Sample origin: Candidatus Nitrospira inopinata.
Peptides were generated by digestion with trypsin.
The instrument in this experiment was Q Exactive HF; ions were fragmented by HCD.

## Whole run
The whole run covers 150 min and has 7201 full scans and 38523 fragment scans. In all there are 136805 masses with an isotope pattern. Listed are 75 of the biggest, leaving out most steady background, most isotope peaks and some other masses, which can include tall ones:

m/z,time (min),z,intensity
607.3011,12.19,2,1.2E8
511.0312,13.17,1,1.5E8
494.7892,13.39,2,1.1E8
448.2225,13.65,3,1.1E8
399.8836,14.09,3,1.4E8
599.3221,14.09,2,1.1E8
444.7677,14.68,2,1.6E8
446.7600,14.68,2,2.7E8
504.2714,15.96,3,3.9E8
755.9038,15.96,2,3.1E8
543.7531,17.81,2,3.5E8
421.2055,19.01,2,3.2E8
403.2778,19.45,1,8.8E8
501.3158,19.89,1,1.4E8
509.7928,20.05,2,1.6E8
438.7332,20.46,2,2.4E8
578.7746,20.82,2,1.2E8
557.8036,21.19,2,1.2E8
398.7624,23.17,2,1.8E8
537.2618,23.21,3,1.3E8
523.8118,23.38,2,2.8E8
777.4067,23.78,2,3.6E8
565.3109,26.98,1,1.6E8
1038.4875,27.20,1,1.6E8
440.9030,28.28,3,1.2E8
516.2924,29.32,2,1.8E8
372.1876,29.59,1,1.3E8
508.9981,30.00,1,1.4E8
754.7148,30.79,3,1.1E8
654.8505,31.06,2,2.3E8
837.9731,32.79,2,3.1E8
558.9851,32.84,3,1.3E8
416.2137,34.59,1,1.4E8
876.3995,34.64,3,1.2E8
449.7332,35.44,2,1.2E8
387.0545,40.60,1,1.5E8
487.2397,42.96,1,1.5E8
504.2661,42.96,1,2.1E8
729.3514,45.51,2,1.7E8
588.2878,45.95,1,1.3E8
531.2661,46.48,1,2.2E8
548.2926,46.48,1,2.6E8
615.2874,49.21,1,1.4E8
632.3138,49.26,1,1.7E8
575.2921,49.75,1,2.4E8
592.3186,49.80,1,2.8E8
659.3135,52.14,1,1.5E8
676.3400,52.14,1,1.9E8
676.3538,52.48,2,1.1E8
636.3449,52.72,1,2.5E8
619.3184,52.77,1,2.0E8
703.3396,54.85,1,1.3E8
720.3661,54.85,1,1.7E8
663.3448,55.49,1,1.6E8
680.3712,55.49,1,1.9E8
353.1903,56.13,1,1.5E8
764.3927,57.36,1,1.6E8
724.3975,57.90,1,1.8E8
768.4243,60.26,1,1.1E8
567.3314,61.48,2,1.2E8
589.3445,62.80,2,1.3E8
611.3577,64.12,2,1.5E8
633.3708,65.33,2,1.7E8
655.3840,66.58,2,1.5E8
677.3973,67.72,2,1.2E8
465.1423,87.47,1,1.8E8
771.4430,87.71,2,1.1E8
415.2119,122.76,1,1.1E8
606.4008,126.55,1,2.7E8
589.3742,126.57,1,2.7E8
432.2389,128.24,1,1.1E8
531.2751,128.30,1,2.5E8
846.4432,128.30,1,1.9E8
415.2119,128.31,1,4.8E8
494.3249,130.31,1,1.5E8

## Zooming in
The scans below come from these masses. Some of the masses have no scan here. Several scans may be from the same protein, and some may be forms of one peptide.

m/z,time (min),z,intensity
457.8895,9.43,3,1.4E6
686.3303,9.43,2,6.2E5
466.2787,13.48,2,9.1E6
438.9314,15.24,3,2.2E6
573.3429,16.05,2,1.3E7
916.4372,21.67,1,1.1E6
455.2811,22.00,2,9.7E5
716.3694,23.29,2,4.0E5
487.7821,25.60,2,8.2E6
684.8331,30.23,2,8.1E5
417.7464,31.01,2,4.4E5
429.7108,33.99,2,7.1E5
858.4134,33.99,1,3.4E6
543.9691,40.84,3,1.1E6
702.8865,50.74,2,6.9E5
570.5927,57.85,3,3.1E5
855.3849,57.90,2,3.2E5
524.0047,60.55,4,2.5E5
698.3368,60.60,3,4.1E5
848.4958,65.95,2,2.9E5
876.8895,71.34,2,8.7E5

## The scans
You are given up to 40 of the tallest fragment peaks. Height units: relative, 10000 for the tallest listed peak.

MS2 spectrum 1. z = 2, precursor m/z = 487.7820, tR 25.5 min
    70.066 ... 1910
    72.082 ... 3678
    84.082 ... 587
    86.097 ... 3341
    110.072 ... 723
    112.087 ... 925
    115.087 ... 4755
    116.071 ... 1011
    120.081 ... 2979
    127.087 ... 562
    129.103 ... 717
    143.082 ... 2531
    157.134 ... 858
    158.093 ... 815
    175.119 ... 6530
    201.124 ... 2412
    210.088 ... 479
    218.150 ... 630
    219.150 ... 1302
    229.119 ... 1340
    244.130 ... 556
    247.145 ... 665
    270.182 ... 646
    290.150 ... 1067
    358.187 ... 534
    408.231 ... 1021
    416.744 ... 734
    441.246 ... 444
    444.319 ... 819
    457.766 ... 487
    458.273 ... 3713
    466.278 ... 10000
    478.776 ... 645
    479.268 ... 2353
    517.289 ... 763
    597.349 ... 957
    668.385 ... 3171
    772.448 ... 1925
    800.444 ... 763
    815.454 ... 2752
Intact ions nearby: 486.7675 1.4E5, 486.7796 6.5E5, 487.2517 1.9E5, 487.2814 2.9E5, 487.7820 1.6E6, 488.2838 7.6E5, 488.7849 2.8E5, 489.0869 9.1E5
Hits:
#1 [+43.0058]-VFARPSVR, 90%
Protein: Heat shock protein, Hsp20 family (NITINOP_2324, A0A0S4KVD4, Candidatus Nitrospira)
Marked peaks: 70.066 imm(P) | 72.082 imm(V) | 112.087 imm(R-NH3) | 115.087 a1 | 120.081 imm(F) | 143.082 b1 | 158.093 y1-NH3 | 175.119 y1 | 290.150 b2 | 408.231 y7-NH3^2+ | 416.744 y7^2+ | 441.246 y4-NH3 | 458.273 y4 | 478.776 precursor-H2O^2+ | 479.268 precursor-NH3^2+ | 517.289 b4 | 597.349 y5-NH3 | 668.385 y6-NH3 | 772.448 a7 | 800.444 b7 | 815.454 y7-NH3

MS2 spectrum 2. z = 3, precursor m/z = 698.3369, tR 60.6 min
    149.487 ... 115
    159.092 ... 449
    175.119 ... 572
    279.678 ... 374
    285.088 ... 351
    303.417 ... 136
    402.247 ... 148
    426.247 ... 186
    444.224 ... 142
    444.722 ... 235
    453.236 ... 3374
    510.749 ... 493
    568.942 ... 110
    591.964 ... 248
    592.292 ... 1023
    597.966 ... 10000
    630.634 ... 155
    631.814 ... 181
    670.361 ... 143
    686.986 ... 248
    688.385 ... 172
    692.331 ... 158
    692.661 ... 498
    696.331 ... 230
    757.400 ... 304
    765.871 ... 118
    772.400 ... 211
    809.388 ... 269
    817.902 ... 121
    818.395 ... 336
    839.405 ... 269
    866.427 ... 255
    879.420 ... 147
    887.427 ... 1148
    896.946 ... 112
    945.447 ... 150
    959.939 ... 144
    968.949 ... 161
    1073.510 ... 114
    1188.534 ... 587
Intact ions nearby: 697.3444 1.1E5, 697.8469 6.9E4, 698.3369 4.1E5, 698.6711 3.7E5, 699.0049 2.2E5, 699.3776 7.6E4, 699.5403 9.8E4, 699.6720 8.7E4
Hits:
#1 WDPFRELEDMSERLNR, 90%
Protein: Heat shock protein, Hsp20 family (NITINOP_2324, A0A0S4KVD4, Candidatus Nitrospira)
Marked peaks: 159.092 imm(W) | 175.119 y1 | 279.678 y4^2+ | 402.247 y3 | 444.722 y7-NH3^2+ | 453.236 y7^2+ | 510.749 y8^2+ | 597.966 y14^3+ | 631.814 y10^2+ | 670.361 y5-NH3 | 692.331 precursor-H2O^3+ | 692.661 precursor-NH3^3+ | 696.331 y11^2+ | 757.400 y6-NH3 | 765.871 y12-NH3^2+ | 772.400 internal-PFRELE | 839.405 y13-NH3^2+ | 945.447 y15-NH3^2+ | 959.939 b15^2+ | 1073.510 b8 | 1188.534 b9

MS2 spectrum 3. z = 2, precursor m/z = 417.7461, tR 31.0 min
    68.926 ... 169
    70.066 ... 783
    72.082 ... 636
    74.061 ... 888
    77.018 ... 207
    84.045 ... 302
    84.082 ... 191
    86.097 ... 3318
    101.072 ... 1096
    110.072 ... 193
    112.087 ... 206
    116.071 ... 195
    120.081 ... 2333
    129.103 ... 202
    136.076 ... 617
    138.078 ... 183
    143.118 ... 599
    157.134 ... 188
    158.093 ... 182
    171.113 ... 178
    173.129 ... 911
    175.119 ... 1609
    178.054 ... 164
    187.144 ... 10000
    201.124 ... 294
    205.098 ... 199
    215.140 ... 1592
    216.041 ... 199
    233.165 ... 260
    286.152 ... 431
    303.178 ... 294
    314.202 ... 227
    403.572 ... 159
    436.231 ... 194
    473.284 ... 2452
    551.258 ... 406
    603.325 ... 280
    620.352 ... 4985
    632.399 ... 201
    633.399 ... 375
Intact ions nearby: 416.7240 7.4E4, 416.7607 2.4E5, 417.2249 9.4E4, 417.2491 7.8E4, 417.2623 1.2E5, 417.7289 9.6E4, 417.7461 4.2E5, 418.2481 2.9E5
Hits:
#1 TLFGLQR, 95%
Protein: Uncharacterized protein (NITINOP_2521, A0A0S4KTW8, Candidatus Nitrospira)
Marked peaks: 74.061 a1 | 84.045 imm(Q-NH3) | 86.097 imm(L/I) | 101.072 imm(Q) | 112.087 imm(R-NH3) | 120.081 imm(F) | 143.118 internal-GL-CO | 158.093 y1-NH3 | 171.113 internal-GL | 175.119 y1 | 187.144 a2 | 205.098 internal-FG | 215.140 b2 | 286.152 y2-NH3 | 303.178 y2 | 473.284 y4 | 603.325 y5-NH3 | 620.352 y5

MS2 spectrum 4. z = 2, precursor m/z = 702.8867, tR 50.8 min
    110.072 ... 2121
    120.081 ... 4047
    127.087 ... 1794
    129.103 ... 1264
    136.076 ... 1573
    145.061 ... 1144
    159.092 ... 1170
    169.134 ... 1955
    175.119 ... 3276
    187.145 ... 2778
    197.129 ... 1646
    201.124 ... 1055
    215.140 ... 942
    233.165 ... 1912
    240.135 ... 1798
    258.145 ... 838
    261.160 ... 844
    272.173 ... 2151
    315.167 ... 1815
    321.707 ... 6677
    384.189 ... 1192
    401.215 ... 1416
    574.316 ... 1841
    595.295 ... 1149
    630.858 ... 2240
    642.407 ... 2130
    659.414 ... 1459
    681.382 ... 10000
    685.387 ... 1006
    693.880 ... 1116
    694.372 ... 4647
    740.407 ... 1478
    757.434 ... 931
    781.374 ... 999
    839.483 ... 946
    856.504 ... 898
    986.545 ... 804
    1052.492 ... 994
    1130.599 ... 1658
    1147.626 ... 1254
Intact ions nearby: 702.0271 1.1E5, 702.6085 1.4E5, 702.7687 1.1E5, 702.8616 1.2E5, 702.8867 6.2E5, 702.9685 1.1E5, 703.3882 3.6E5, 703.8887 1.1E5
Hits:
#1 [+43.0058]-TIGSFVDTIRPR, 90%
Protein: Putative Peptidase M20 (NITINOP_1510, A0A0S4KR64, Candidatus Nitrospira)
Marked peaks: 120.081 imm(F) | 145.061 b1 | 175.119 y1 | 187.145 internal-TI-CO | 197.129 internal-TI-H2O | 215.140 internal-TI | 240.135 b2-H2O | 258.145 b2 | 272.173 y2 | 315.167 b3 | 384.189 b4-H2O | 574.316 y10^2+ | 630.858 y11^2+ | 642.407 y5 | 693.880 precursor-H2O^2+ | 694.372 precursor-NH3^2+ | 740.407 y6-NH3 | 757.434 y6 | 839.483 y7-NH3 | 856.504 y7 | 986.545 y8-NH3 | 1130.599 y10-NH3 | 1147.626 y10

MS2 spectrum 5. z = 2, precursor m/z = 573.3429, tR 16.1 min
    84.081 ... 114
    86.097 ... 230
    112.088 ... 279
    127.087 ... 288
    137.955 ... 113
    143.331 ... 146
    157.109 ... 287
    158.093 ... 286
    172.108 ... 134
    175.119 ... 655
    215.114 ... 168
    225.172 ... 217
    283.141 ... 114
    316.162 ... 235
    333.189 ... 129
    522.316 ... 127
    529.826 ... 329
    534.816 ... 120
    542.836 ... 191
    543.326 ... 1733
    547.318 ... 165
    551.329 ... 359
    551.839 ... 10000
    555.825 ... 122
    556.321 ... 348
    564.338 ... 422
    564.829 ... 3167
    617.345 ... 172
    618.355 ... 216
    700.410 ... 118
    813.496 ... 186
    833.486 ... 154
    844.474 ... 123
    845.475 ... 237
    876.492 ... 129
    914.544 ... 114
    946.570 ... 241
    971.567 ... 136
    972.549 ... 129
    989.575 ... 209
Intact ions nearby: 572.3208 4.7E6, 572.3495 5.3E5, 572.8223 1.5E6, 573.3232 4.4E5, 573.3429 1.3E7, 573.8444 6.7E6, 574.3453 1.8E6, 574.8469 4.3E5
Hits:
#1 RLLPSVFSAR, 60%
Protein: Filamentous haemagglutinin FhaB/tRNA nuclease CdiA-like TPS domain-containing protein (NITINOP_1677, A0A0S4KQE6, Candidatus Nitrospira), if the peptide is right
Marked peaks: 86.097 imm(L/I) | 112.088 imm(R-NH3) | 157.109 y1-H2O | 158.093 y1-NH3 | 175.119 y1 | 316.162 y3-NH3 | 333.189 y3 | 564.338 precursor-H2O^2+ | 564.829 precursor-NH3^2+ | 813.496 b7 | 876.492 y8 | 971.567 b9 | 972.549 y9-NH3 | 989.575 y9

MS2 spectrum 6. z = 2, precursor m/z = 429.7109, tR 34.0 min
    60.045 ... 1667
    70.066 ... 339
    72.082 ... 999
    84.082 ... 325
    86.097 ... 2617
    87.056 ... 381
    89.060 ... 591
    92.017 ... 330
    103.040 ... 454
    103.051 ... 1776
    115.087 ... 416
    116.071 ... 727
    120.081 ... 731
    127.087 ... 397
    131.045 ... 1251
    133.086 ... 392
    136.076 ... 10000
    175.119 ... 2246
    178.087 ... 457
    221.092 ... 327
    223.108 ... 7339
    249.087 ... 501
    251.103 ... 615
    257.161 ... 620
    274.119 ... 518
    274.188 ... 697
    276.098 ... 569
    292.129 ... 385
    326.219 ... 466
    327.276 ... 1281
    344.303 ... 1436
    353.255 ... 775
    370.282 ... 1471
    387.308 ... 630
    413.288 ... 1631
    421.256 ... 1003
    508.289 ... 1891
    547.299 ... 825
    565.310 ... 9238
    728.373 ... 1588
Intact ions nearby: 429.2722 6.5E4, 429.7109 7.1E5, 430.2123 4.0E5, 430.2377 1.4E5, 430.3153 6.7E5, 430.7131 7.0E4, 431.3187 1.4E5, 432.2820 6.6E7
Hits:
#1 [+43.0058]-SYGSFVR, 90%
Protein: Heat shock protein, Hsp20 family (NITINOP_2324, A0A0S4KVD4, Candidatus Nitrospira)
Marked peaks: 60.045 imm(S) | 72.082 imm(V) | 103.051 a1 | 120.081 imm(F) | 131.045 b1 | 136.076 imm(Y) | 175.119 y1 | 221.092 internal-YG | 257.161 y2-NH3 | 274.119 internal-GSF-H2O | 274.188 y2 | 276.098 b2-H2O | 292.129 internal-GSF | 421.256 y3 | 508.289 y4 | 547.299 y5-H2O | 565.310 y5 | 728.373 y6

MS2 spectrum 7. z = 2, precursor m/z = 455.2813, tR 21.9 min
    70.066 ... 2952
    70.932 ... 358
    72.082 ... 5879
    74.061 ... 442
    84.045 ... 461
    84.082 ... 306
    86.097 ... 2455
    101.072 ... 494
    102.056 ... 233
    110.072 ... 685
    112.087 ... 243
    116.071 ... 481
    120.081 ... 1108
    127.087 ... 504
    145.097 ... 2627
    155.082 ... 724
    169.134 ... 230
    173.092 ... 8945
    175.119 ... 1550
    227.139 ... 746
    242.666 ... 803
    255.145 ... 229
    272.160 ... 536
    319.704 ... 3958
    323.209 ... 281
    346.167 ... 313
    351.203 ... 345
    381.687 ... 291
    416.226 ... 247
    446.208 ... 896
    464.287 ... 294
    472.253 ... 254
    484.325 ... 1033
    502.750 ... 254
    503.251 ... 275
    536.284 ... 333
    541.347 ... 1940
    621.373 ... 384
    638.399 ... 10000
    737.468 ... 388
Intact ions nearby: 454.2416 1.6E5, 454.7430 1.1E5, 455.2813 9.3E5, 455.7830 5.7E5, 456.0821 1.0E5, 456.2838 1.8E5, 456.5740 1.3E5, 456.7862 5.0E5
Hits:
#1 TAVPGPVLR, 99%
Protein: Uncharacterized protein (NITINOP_2521, A0A0S4KTW8, Candidatus Nitrospira)
Marked peaks: 70.066 imm(P) | 72.082 imm(V) | 74.061 a1 | 86.097 imm(L/I) | 112.087 imm(R-NH3) | 145.097 a2 | 155.082 b2-H2O | 173.092 b2 | 175.119 y1 | 242.666 y4^2+ | 272.160 b3 | 319.704 y6^2+ | 351.203 b4-H2O | 464.287 internal-PGPVL | 484.325 y4 | 541.347 y5 | 621.373 y6-NH3 | 638.399 y6 | 737.468 y7

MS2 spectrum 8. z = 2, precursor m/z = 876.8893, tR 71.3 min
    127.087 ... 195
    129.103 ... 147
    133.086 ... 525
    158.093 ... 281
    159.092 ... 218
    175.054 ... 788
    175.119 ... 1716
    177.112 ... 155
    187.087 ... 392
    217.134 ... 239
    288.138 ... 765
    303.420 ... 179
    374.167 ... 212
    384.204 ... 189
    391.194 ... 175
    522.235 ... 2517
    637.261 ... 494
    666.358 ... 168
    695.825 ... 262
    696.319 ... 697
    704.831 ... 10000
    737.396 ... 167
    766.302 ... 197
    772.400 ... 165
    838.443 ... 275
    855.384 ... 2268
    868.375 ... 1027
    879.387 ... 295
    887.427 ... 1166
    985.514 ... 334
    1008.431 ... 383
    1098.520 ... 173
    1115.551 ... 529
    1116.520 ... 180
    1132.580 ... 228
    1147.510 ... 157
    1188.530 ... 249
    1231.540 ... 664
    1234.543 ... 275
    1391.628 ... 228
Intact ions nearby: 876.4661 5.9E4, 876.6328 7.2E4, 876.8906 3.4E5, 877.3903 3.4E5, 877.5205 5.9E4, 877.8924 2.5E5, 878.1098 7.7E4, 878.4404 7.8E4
Hits:
#1 [+43.0058]-WDPFRELEDMSER, 85%
Protein: Heat shock protein, Hsp20 family (NITINOP_2324, A0A0S4KVD4, Candidatus Nitrospira)
Marked peaks: 158.093 y1-NH3 | 159.092 imm(W) | 175.119 y1 | 374.167 y3-NH3 | 391.194 y3 | 522.235 y4 | 637.261 y5 | 695.825 y11-H2O^2+ | 696.319 y11-NH3^2+ | 704.831 y11^2+ | 766.302 y6 | 772.400 internal-PFRELE | 868.375 precursor-NH3^2+ | 879.387 y7 | 1008.431 y8 | 1116.520 b8 | 1147.510 y9-NH3 | 1231.540 b9 | 1391.628 y11-NH3

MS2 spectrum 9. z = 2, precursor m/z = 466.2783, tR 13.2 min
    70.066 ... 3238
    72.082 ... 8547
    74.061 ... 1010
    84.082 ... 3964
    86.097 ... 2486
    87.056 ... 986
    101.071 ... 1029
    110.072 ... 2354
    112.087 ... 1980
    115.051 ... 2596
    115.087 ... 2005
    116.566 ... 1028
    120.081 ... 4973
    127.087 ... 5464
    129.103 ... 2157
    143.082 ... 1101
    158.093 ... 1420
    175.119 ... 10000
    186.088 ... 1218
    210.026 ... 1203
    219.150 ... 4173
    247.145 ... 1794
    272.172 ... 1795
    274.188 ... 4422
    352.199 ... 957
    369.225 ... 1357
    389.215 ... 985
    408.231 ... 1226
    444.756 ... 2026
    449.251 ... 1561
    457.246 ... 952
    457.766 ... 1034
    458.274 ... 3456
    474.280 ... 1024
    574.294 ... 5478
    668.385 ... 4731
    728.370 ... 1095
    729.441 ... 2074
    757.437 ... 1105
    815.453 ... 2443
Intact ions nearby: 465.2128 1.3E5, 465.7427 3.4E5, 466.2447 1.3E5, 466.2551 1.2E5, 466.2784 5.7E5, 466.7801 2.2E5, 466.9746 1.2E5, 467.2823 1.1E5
Against scan 1, this peptide measures about 43.01 Da lighter. Shared peaks include scan 1's y1 and y4. Shifted by that mass: scan 1's b2 to 247.145, b4 to 474.280, b7 to 757.437.
Hits:
#1 VFARPSVR, 70%
Protein: Heat shock protein, Hsp20 family (NITINOP_2324, A0A0S4KVD4, Candidatus Nitrospira), if the peptide is right
Marked peaks: 70.066 imm(P) | 72.082 imm(V) | 112.087 imm(R-NH3) | 120.081 imm(F) | 158.093 y1-NH3 | 175.119 y1 | 219.150 a2 | 247.145 b2 | 274.188 y2 | 408.231 y7-NH3^2+ | 457.766 precursor-NH3^2+ | 458.274 y4 | 474.280 b4 | 668.385 y6-NH3 | 729.441 a7 | 757.437 b7 | 815.453 y7-NH3

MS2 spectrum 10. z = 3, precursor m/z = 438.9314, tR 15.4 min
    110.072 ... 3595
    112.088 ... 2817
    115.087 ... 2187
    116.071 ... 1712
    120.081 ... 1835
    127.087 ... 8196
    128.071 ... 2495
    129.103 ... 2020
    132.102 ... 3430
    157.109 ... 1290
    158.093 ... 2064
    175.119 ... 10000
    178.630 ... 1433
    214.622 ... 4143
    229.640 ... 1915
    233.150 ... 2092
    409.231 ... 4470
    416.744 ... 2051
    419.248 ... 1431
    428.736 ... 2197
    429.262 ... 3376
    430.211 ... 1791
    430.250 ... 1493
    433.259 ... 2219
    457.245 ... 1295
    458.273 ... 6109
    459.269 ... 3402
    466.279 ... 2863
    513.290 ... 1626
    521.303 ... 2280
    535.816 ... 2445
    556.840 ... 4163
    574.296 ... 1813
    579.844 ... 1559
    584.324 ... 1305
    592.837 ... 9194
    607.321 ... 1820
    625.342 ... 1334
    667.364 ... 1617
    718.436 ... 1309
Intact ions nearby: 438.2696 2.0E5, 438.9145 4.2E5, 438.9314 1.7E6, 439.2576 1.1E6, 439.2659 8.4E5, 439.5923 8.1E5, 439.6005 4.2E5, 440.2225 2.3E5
Relative to scan 1, this peptide measures about 340.22 Da heavier. The peaks in common include scan 1's y1, y4 and y7^2+.
Hits:
#1 LNRVFARPSVR, 99%
Protein: Heat shock protein, Hsp20 family (NITINOP_2324, A0A0S4KVD4, Candidatus Nitrospira)
Marked peaks: 112.088 imm(R-NH3) | 120.081 imm(F) | 157.109 y1-H2O | 158.093 y1-NH3 | 175.119 y1 | 229.640 y4^2+ | 233.150 b4-H2O^2+ | 416.744 y7^2+ | 429.262 b7^2+ | 433.259 precursor-NH3^3+ | 458.273 y4 | 466.279 y8^2+ | 521.303 b9^2+ | 535.816 y9-NH3^2+ | 592.837 y10-NH3^2+

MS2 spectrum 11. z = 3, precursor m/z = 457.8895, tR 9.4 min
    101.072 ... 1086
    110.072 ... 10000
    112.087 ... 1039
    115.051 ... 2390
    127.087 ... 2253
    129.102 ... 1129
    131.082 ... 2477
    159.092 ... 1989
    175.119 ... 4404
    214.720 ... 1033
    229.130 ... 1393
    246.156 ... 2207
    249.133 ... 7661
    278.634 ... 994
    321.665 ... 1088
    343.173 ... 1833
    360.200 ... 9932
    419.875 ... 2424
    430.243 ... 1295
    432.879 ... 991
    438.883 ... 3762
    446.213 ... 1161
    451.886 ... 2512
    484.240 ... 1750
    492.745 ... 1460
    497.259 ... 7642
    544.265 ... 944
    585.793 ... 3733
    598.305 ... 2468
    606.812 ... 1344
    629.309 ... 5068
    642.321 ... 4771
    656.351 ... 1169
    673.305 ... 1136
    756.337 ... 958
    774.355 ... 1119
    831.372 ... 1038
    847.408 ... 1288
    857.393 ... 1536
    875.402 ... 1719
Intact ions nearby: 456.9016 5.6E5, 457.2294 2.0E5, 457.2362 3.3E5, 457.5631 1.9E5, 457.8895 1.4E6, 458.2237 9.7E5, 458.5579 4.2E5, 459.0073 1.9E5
Hits:
#1 GGSWRETTHNAR, 99%
Protein: Sulfatase-modifying factor enzyme-like domain-containing protein (NITINOP_3342, A0A0S4KYG3, Candidatus Nitrospira)
Marked peaks: 110.072 imm(H) | 112.087 imm(R-NH3) | 115.051 b2 | 159.092 imm(W) | 175.119 y1 | 229.130 y2-NH3 | 246.156 y2 | 249.133 y4^2+ | 343.173 y3-NH3 | 360.200 y3 | 419.875 y10^3+ | 438.883 y11^3+ | 451.886 precursor-H2O^3+ | 484.240 y8-NH3^2+ | 497.259 y4 | 544.265 b5 | 585.793 y9^2+ | 598.305 y5 | 629.309 y10^2+ | 673.305 b6 | 756.337 b7-H2O | 774.355 b7 | 847.408 a8 | 857.393 b8-H2O | 875.402 b8

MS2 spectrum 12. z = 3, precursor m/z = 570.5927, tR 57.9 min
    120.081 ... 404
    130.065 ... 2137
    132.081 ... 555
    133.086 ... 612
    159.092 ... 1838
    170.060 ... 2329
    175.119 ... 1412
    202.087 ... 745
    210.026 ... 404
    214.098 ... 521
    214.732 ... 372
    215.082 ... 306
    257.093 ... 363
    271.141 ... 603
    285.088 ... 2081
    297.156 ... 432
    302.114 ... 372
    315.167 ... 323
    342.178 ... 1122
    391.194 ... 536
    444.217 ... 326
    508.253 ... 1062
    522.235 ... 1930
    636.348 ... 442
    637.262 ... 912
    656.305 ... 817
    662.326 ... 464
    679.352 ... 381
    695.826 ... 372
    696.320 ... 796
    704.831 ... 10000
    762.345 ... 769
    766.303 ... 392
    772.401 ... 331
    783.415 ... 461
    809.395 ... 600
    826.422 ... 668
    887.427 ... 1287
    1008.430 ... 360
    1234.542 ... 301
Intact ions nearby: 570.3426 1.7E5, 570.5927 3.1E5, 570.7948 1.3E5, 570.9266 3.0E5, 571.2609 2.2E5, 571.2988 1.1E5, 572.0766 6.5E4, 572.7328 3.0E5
Relative to scan 8, the neutral mass is about 43.01 Da lighter. The peaks in common include scan 8's y1, y3, y4, y5, y6, y8 and y11^2+.
Hits:
#1 WDPFRELEDMSER, 99%
Protein: Heat shock protein, Hsp20 family (NITINOP_2324, A0A0S4KVD4, Candidatus Nitrospira)
Marked peaks: 120.081 imm(F) | 159.092 imm(W) | 175.119 y1 | 302.114 b2 | 391.194 y3 | 522.235 y4 | 637.262 y5 | 656.305 y10^2+ | 695.826 y11-H2O^2+ | 696.320 y11-NH3^2+ | 704.831 y11^2+ | 762.345 y12^2+ | 766.303 y6 | 772.401 internal-PFRELE | 1008.430 y8

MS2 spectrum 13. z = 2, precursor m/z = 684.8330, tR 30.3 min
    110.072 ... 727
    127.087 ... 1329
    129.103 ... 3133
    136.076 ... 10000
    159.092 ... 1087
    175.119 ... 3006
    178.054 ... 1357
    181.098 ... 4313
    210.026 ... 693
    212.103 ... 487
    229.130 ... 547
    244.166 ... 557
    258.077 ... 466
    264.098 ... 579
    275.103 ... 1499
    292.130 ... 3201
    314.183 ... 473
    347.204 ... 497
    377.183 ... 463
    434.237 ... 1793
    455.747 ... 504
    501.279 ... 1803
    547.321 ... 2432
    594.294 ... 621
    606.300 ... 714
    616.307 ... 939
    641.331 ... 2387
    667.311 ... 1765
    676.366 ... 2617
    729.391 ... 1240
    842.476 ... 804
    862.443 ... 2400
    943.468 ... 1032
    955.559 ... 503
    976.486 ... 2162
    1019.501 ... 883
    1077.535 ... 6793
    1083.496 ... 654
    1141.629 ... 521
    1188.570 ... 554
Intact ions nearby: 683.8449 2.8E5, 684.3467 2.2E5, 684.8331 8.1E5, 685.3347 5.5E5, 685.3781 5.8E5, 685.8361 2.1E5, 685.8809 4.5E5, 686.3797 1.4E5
Hits:
#1 YQTNWELSTAR, 99%
Protein: OmpA/MotB (Modular protein) (NITINOP_1837, A0A0S4KQU6, Candidatus Nitrospira)
Marked peaks: 136.076 imm(Y) | 159.092 imm(W) | 175.119 y1 | 229.130 y2-NH3 | 275.103 b2-NH3 | 292.130 b2 | 347.204 y3 | 434.237 y4 | 547.321 y5 | 594.294 y10-H2O^2+ | 676.366 y6 | 862.443 y7 | 976.486 y8 | 1077.535 y9 | 1188.570 y10-NH3

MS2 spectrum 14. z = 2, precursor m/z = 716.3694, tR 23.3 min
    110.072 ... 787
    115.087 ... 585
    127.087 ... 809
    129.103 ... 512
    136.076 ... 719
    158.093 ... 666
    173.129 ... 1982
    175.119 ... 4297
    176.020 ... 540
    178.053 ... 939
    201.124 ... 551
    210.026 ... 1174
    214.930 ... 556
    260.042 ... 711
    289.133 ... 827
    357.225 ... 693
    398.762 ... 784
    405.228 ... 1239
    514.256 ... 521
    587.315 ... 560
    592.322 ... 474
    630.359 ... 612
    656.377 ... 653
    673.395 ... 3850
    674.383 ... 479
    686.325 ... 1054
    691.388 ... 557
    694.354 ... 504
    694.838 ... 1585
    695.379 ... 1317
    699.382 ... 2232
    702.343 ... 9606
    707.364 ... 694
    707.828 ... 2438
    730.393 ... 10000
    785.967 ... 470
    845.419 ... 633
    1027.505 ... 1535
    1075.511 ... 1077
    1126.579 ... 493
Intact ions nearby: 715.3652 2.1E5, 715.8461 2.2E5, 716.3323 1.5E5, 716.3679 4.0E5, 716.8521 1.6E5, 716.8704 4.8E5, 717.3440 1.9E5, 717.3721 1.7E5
Hits:
#1 SIRTEDPVEVMR, 99%
Protein: Putative Peptidase M20 (NITINOP_1510, A0A0S4KR64, Candidatus Nitrospira)
Marked peaks: 158.093 y1-NH3 | 173.129 a2 | 175.119 y1 | 201.124 b2 | 289.133 y2-NH3 | 357.225 b3 | 405.228 y3 | 514.256 b9^2+ | 587.315 b5 | 702.343 b6 | 707.364 precursor-H2O^2+ | 730.393 y6 | 845.419 y7 | 1027.505 b9 | 1075.511 y9 | 1126.579 b10

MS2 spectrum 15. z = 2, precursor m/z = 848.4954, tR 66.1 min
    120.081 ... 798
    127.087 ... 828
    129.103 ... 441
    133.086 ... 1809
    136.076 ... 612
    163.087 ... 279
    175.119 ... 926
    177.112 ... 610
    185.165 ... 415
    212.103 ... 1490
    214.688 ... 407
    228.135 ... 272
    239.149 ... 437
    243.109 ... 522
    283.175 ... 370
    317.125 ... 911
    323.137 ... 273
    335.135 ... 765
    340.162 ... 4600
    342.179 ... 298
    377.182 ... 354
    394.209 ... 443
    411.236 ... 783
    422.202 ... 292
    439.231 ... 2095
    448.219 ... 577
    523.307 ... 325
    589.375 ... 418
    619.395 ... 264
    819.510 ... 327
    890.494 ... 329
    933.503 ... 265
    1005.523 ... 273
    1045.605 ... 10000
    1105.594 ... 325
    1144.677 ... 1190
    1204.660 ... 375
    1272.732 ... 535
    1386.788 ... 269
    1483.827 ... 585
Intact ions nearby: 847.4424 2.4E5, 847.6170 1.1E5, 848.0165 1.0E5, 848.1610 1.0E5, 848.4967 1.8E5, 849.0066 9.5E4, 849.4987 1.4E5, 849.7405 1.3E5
Hits:
#1 LVPNQVPETVFALLR, 99%
Protein: Putative Peptidase M20 (NITINOP_1510, A0A0S4KR64, Candidatus Nitrospira)
Marked peaks: 120.081 imm(F) | 175.119 y1 | 185.165 a2 | 212.103 internal-PN | 228.135 internal-QV | 243.109 internal-NQ | 340.162 internal-PNQ | 342.179 internal-NQV | 439.231 internal-VPNQ | 523.307 y9^2+ | 619.395 y5 | 819.510 y7 | 1045.605 y9 | 1144.677 y10 | 1272.732 y11 | 1386.788 y12 | 1483.827 y13

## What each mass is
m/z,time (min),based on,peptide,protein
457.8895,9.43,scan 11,GGSWRETTHNAR,Sulfatase-modifying factor enzyme-like domain-containing protein (A0A0S4KYG3)
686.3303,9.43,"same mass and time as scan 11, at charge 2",GGSWRETTHNAR,Sulfatase-modifying factor enzyme-like domain-containing protein (A0A0S4KYG3)
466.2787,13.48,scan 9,VFARPSVR (uncertain),"Heat shock protein, Hsp20 family (A0A0S4KVD4), if the peptide is right"
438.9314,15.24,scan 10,LNRVFARPSVR,"Heat shock protein, Hsp20 family (A0A0S4KVD4)"
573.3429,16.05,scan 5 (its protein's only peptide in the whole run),RLLPSVFSAR (uncertain),"Filamentous haemagglutinin FhaB/tRNA nuclease CdiA-like TPS domain-containing protein (A0A0S4KQE6), if the peptide is right (rests on one peptide)"
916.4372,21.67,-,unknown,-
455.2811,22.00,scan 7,TAVPGPVLR,Uncharacterized protein (A0A0S4KTW8)
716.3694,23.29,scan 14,SIRTEDPVEVMR,Putative Peptidase M20 (A0A0S4KR64)
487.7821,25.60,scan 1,[+43.0058]-VFARPSVR,"Heat shock protein, Hsp20 family (A0A0S4KVD4)"
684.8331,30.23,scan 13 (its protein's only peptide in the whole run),YQTNWELSTAR,OmpA/MotB (Modular protein) (A0A0S4KQU6) (rests on one peptide)
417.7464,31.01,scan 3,TLFGLQR,Uncharacterized protein (A0A0S4KTW8)
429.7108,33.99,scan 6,[+43.0058]-SYGSFVR,"Heat shock protein, Hsp20 family (A0A0S4KVD4)"
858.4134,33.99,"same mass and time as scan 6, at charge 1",[+43.0058]-SYGSFVR,"Heat shock protein, Hsp20 family (A0A0S4KVD4)"
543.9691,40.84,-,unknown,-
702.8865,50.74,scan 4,[+43.0058]-TIGSFVDTIRPR,Putative Peptidase M20 (A0A0S4KR64)
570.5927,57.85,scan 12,WDPFRELEDMSER,"Heat shock protein, Hsp20 family (A0A0S4KVD4)"
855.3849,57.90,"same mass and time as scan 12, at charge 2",WDPFRELEDMSER,"Heat shock protein, Hsp20 family (A0A0S4KVD4)"
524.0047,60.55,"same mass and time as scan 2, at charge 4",WDPFRELEDMSERLNR,"Heat shock protein, Hsp20 family (A0A0S4KVD4)"
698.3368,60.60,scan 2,WDPFRELEDMSERLNR,"Heat shock protein, Hsp20 family (A0A0S4KVD4)"
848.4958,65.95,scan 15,LVPNQVPETVFALLR,Putative Peptidase M20 (A0A0S4KR64)
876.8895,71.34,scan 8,[+43.0058]-WDPFRELEDMSER,"Heat shock protein, Hsp20 family (A0A0S4KVD4)"

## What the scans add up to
- Scans 1, 2, 6, 8, 10 and 12: 5 peptides of Heat shock protein, Hsp20 family (NITINOP_2324, A0A0S4KVD4, Candidatus Nitrospira). These scans cover residues 6-29 and 101-107 of its 149 residues. Scan 9 may belong here too.
- Scans 3 and 7: 2 peptides of Uncharacterized protein (NITINOP_2521, A0A0S4KTW8, Candidatus Nitrospira). These scans cover residues 137-145 and 323-329 of its 398 residues.
- Scans 4, 14 and 15: 3 peptides of Putative Peptidase M20 (NITINOP_1510, A0A0S4KR64, Candidatus Nitrospira). These scans cover residues 6-17, 280-291 and 329-343 of its 468 residues.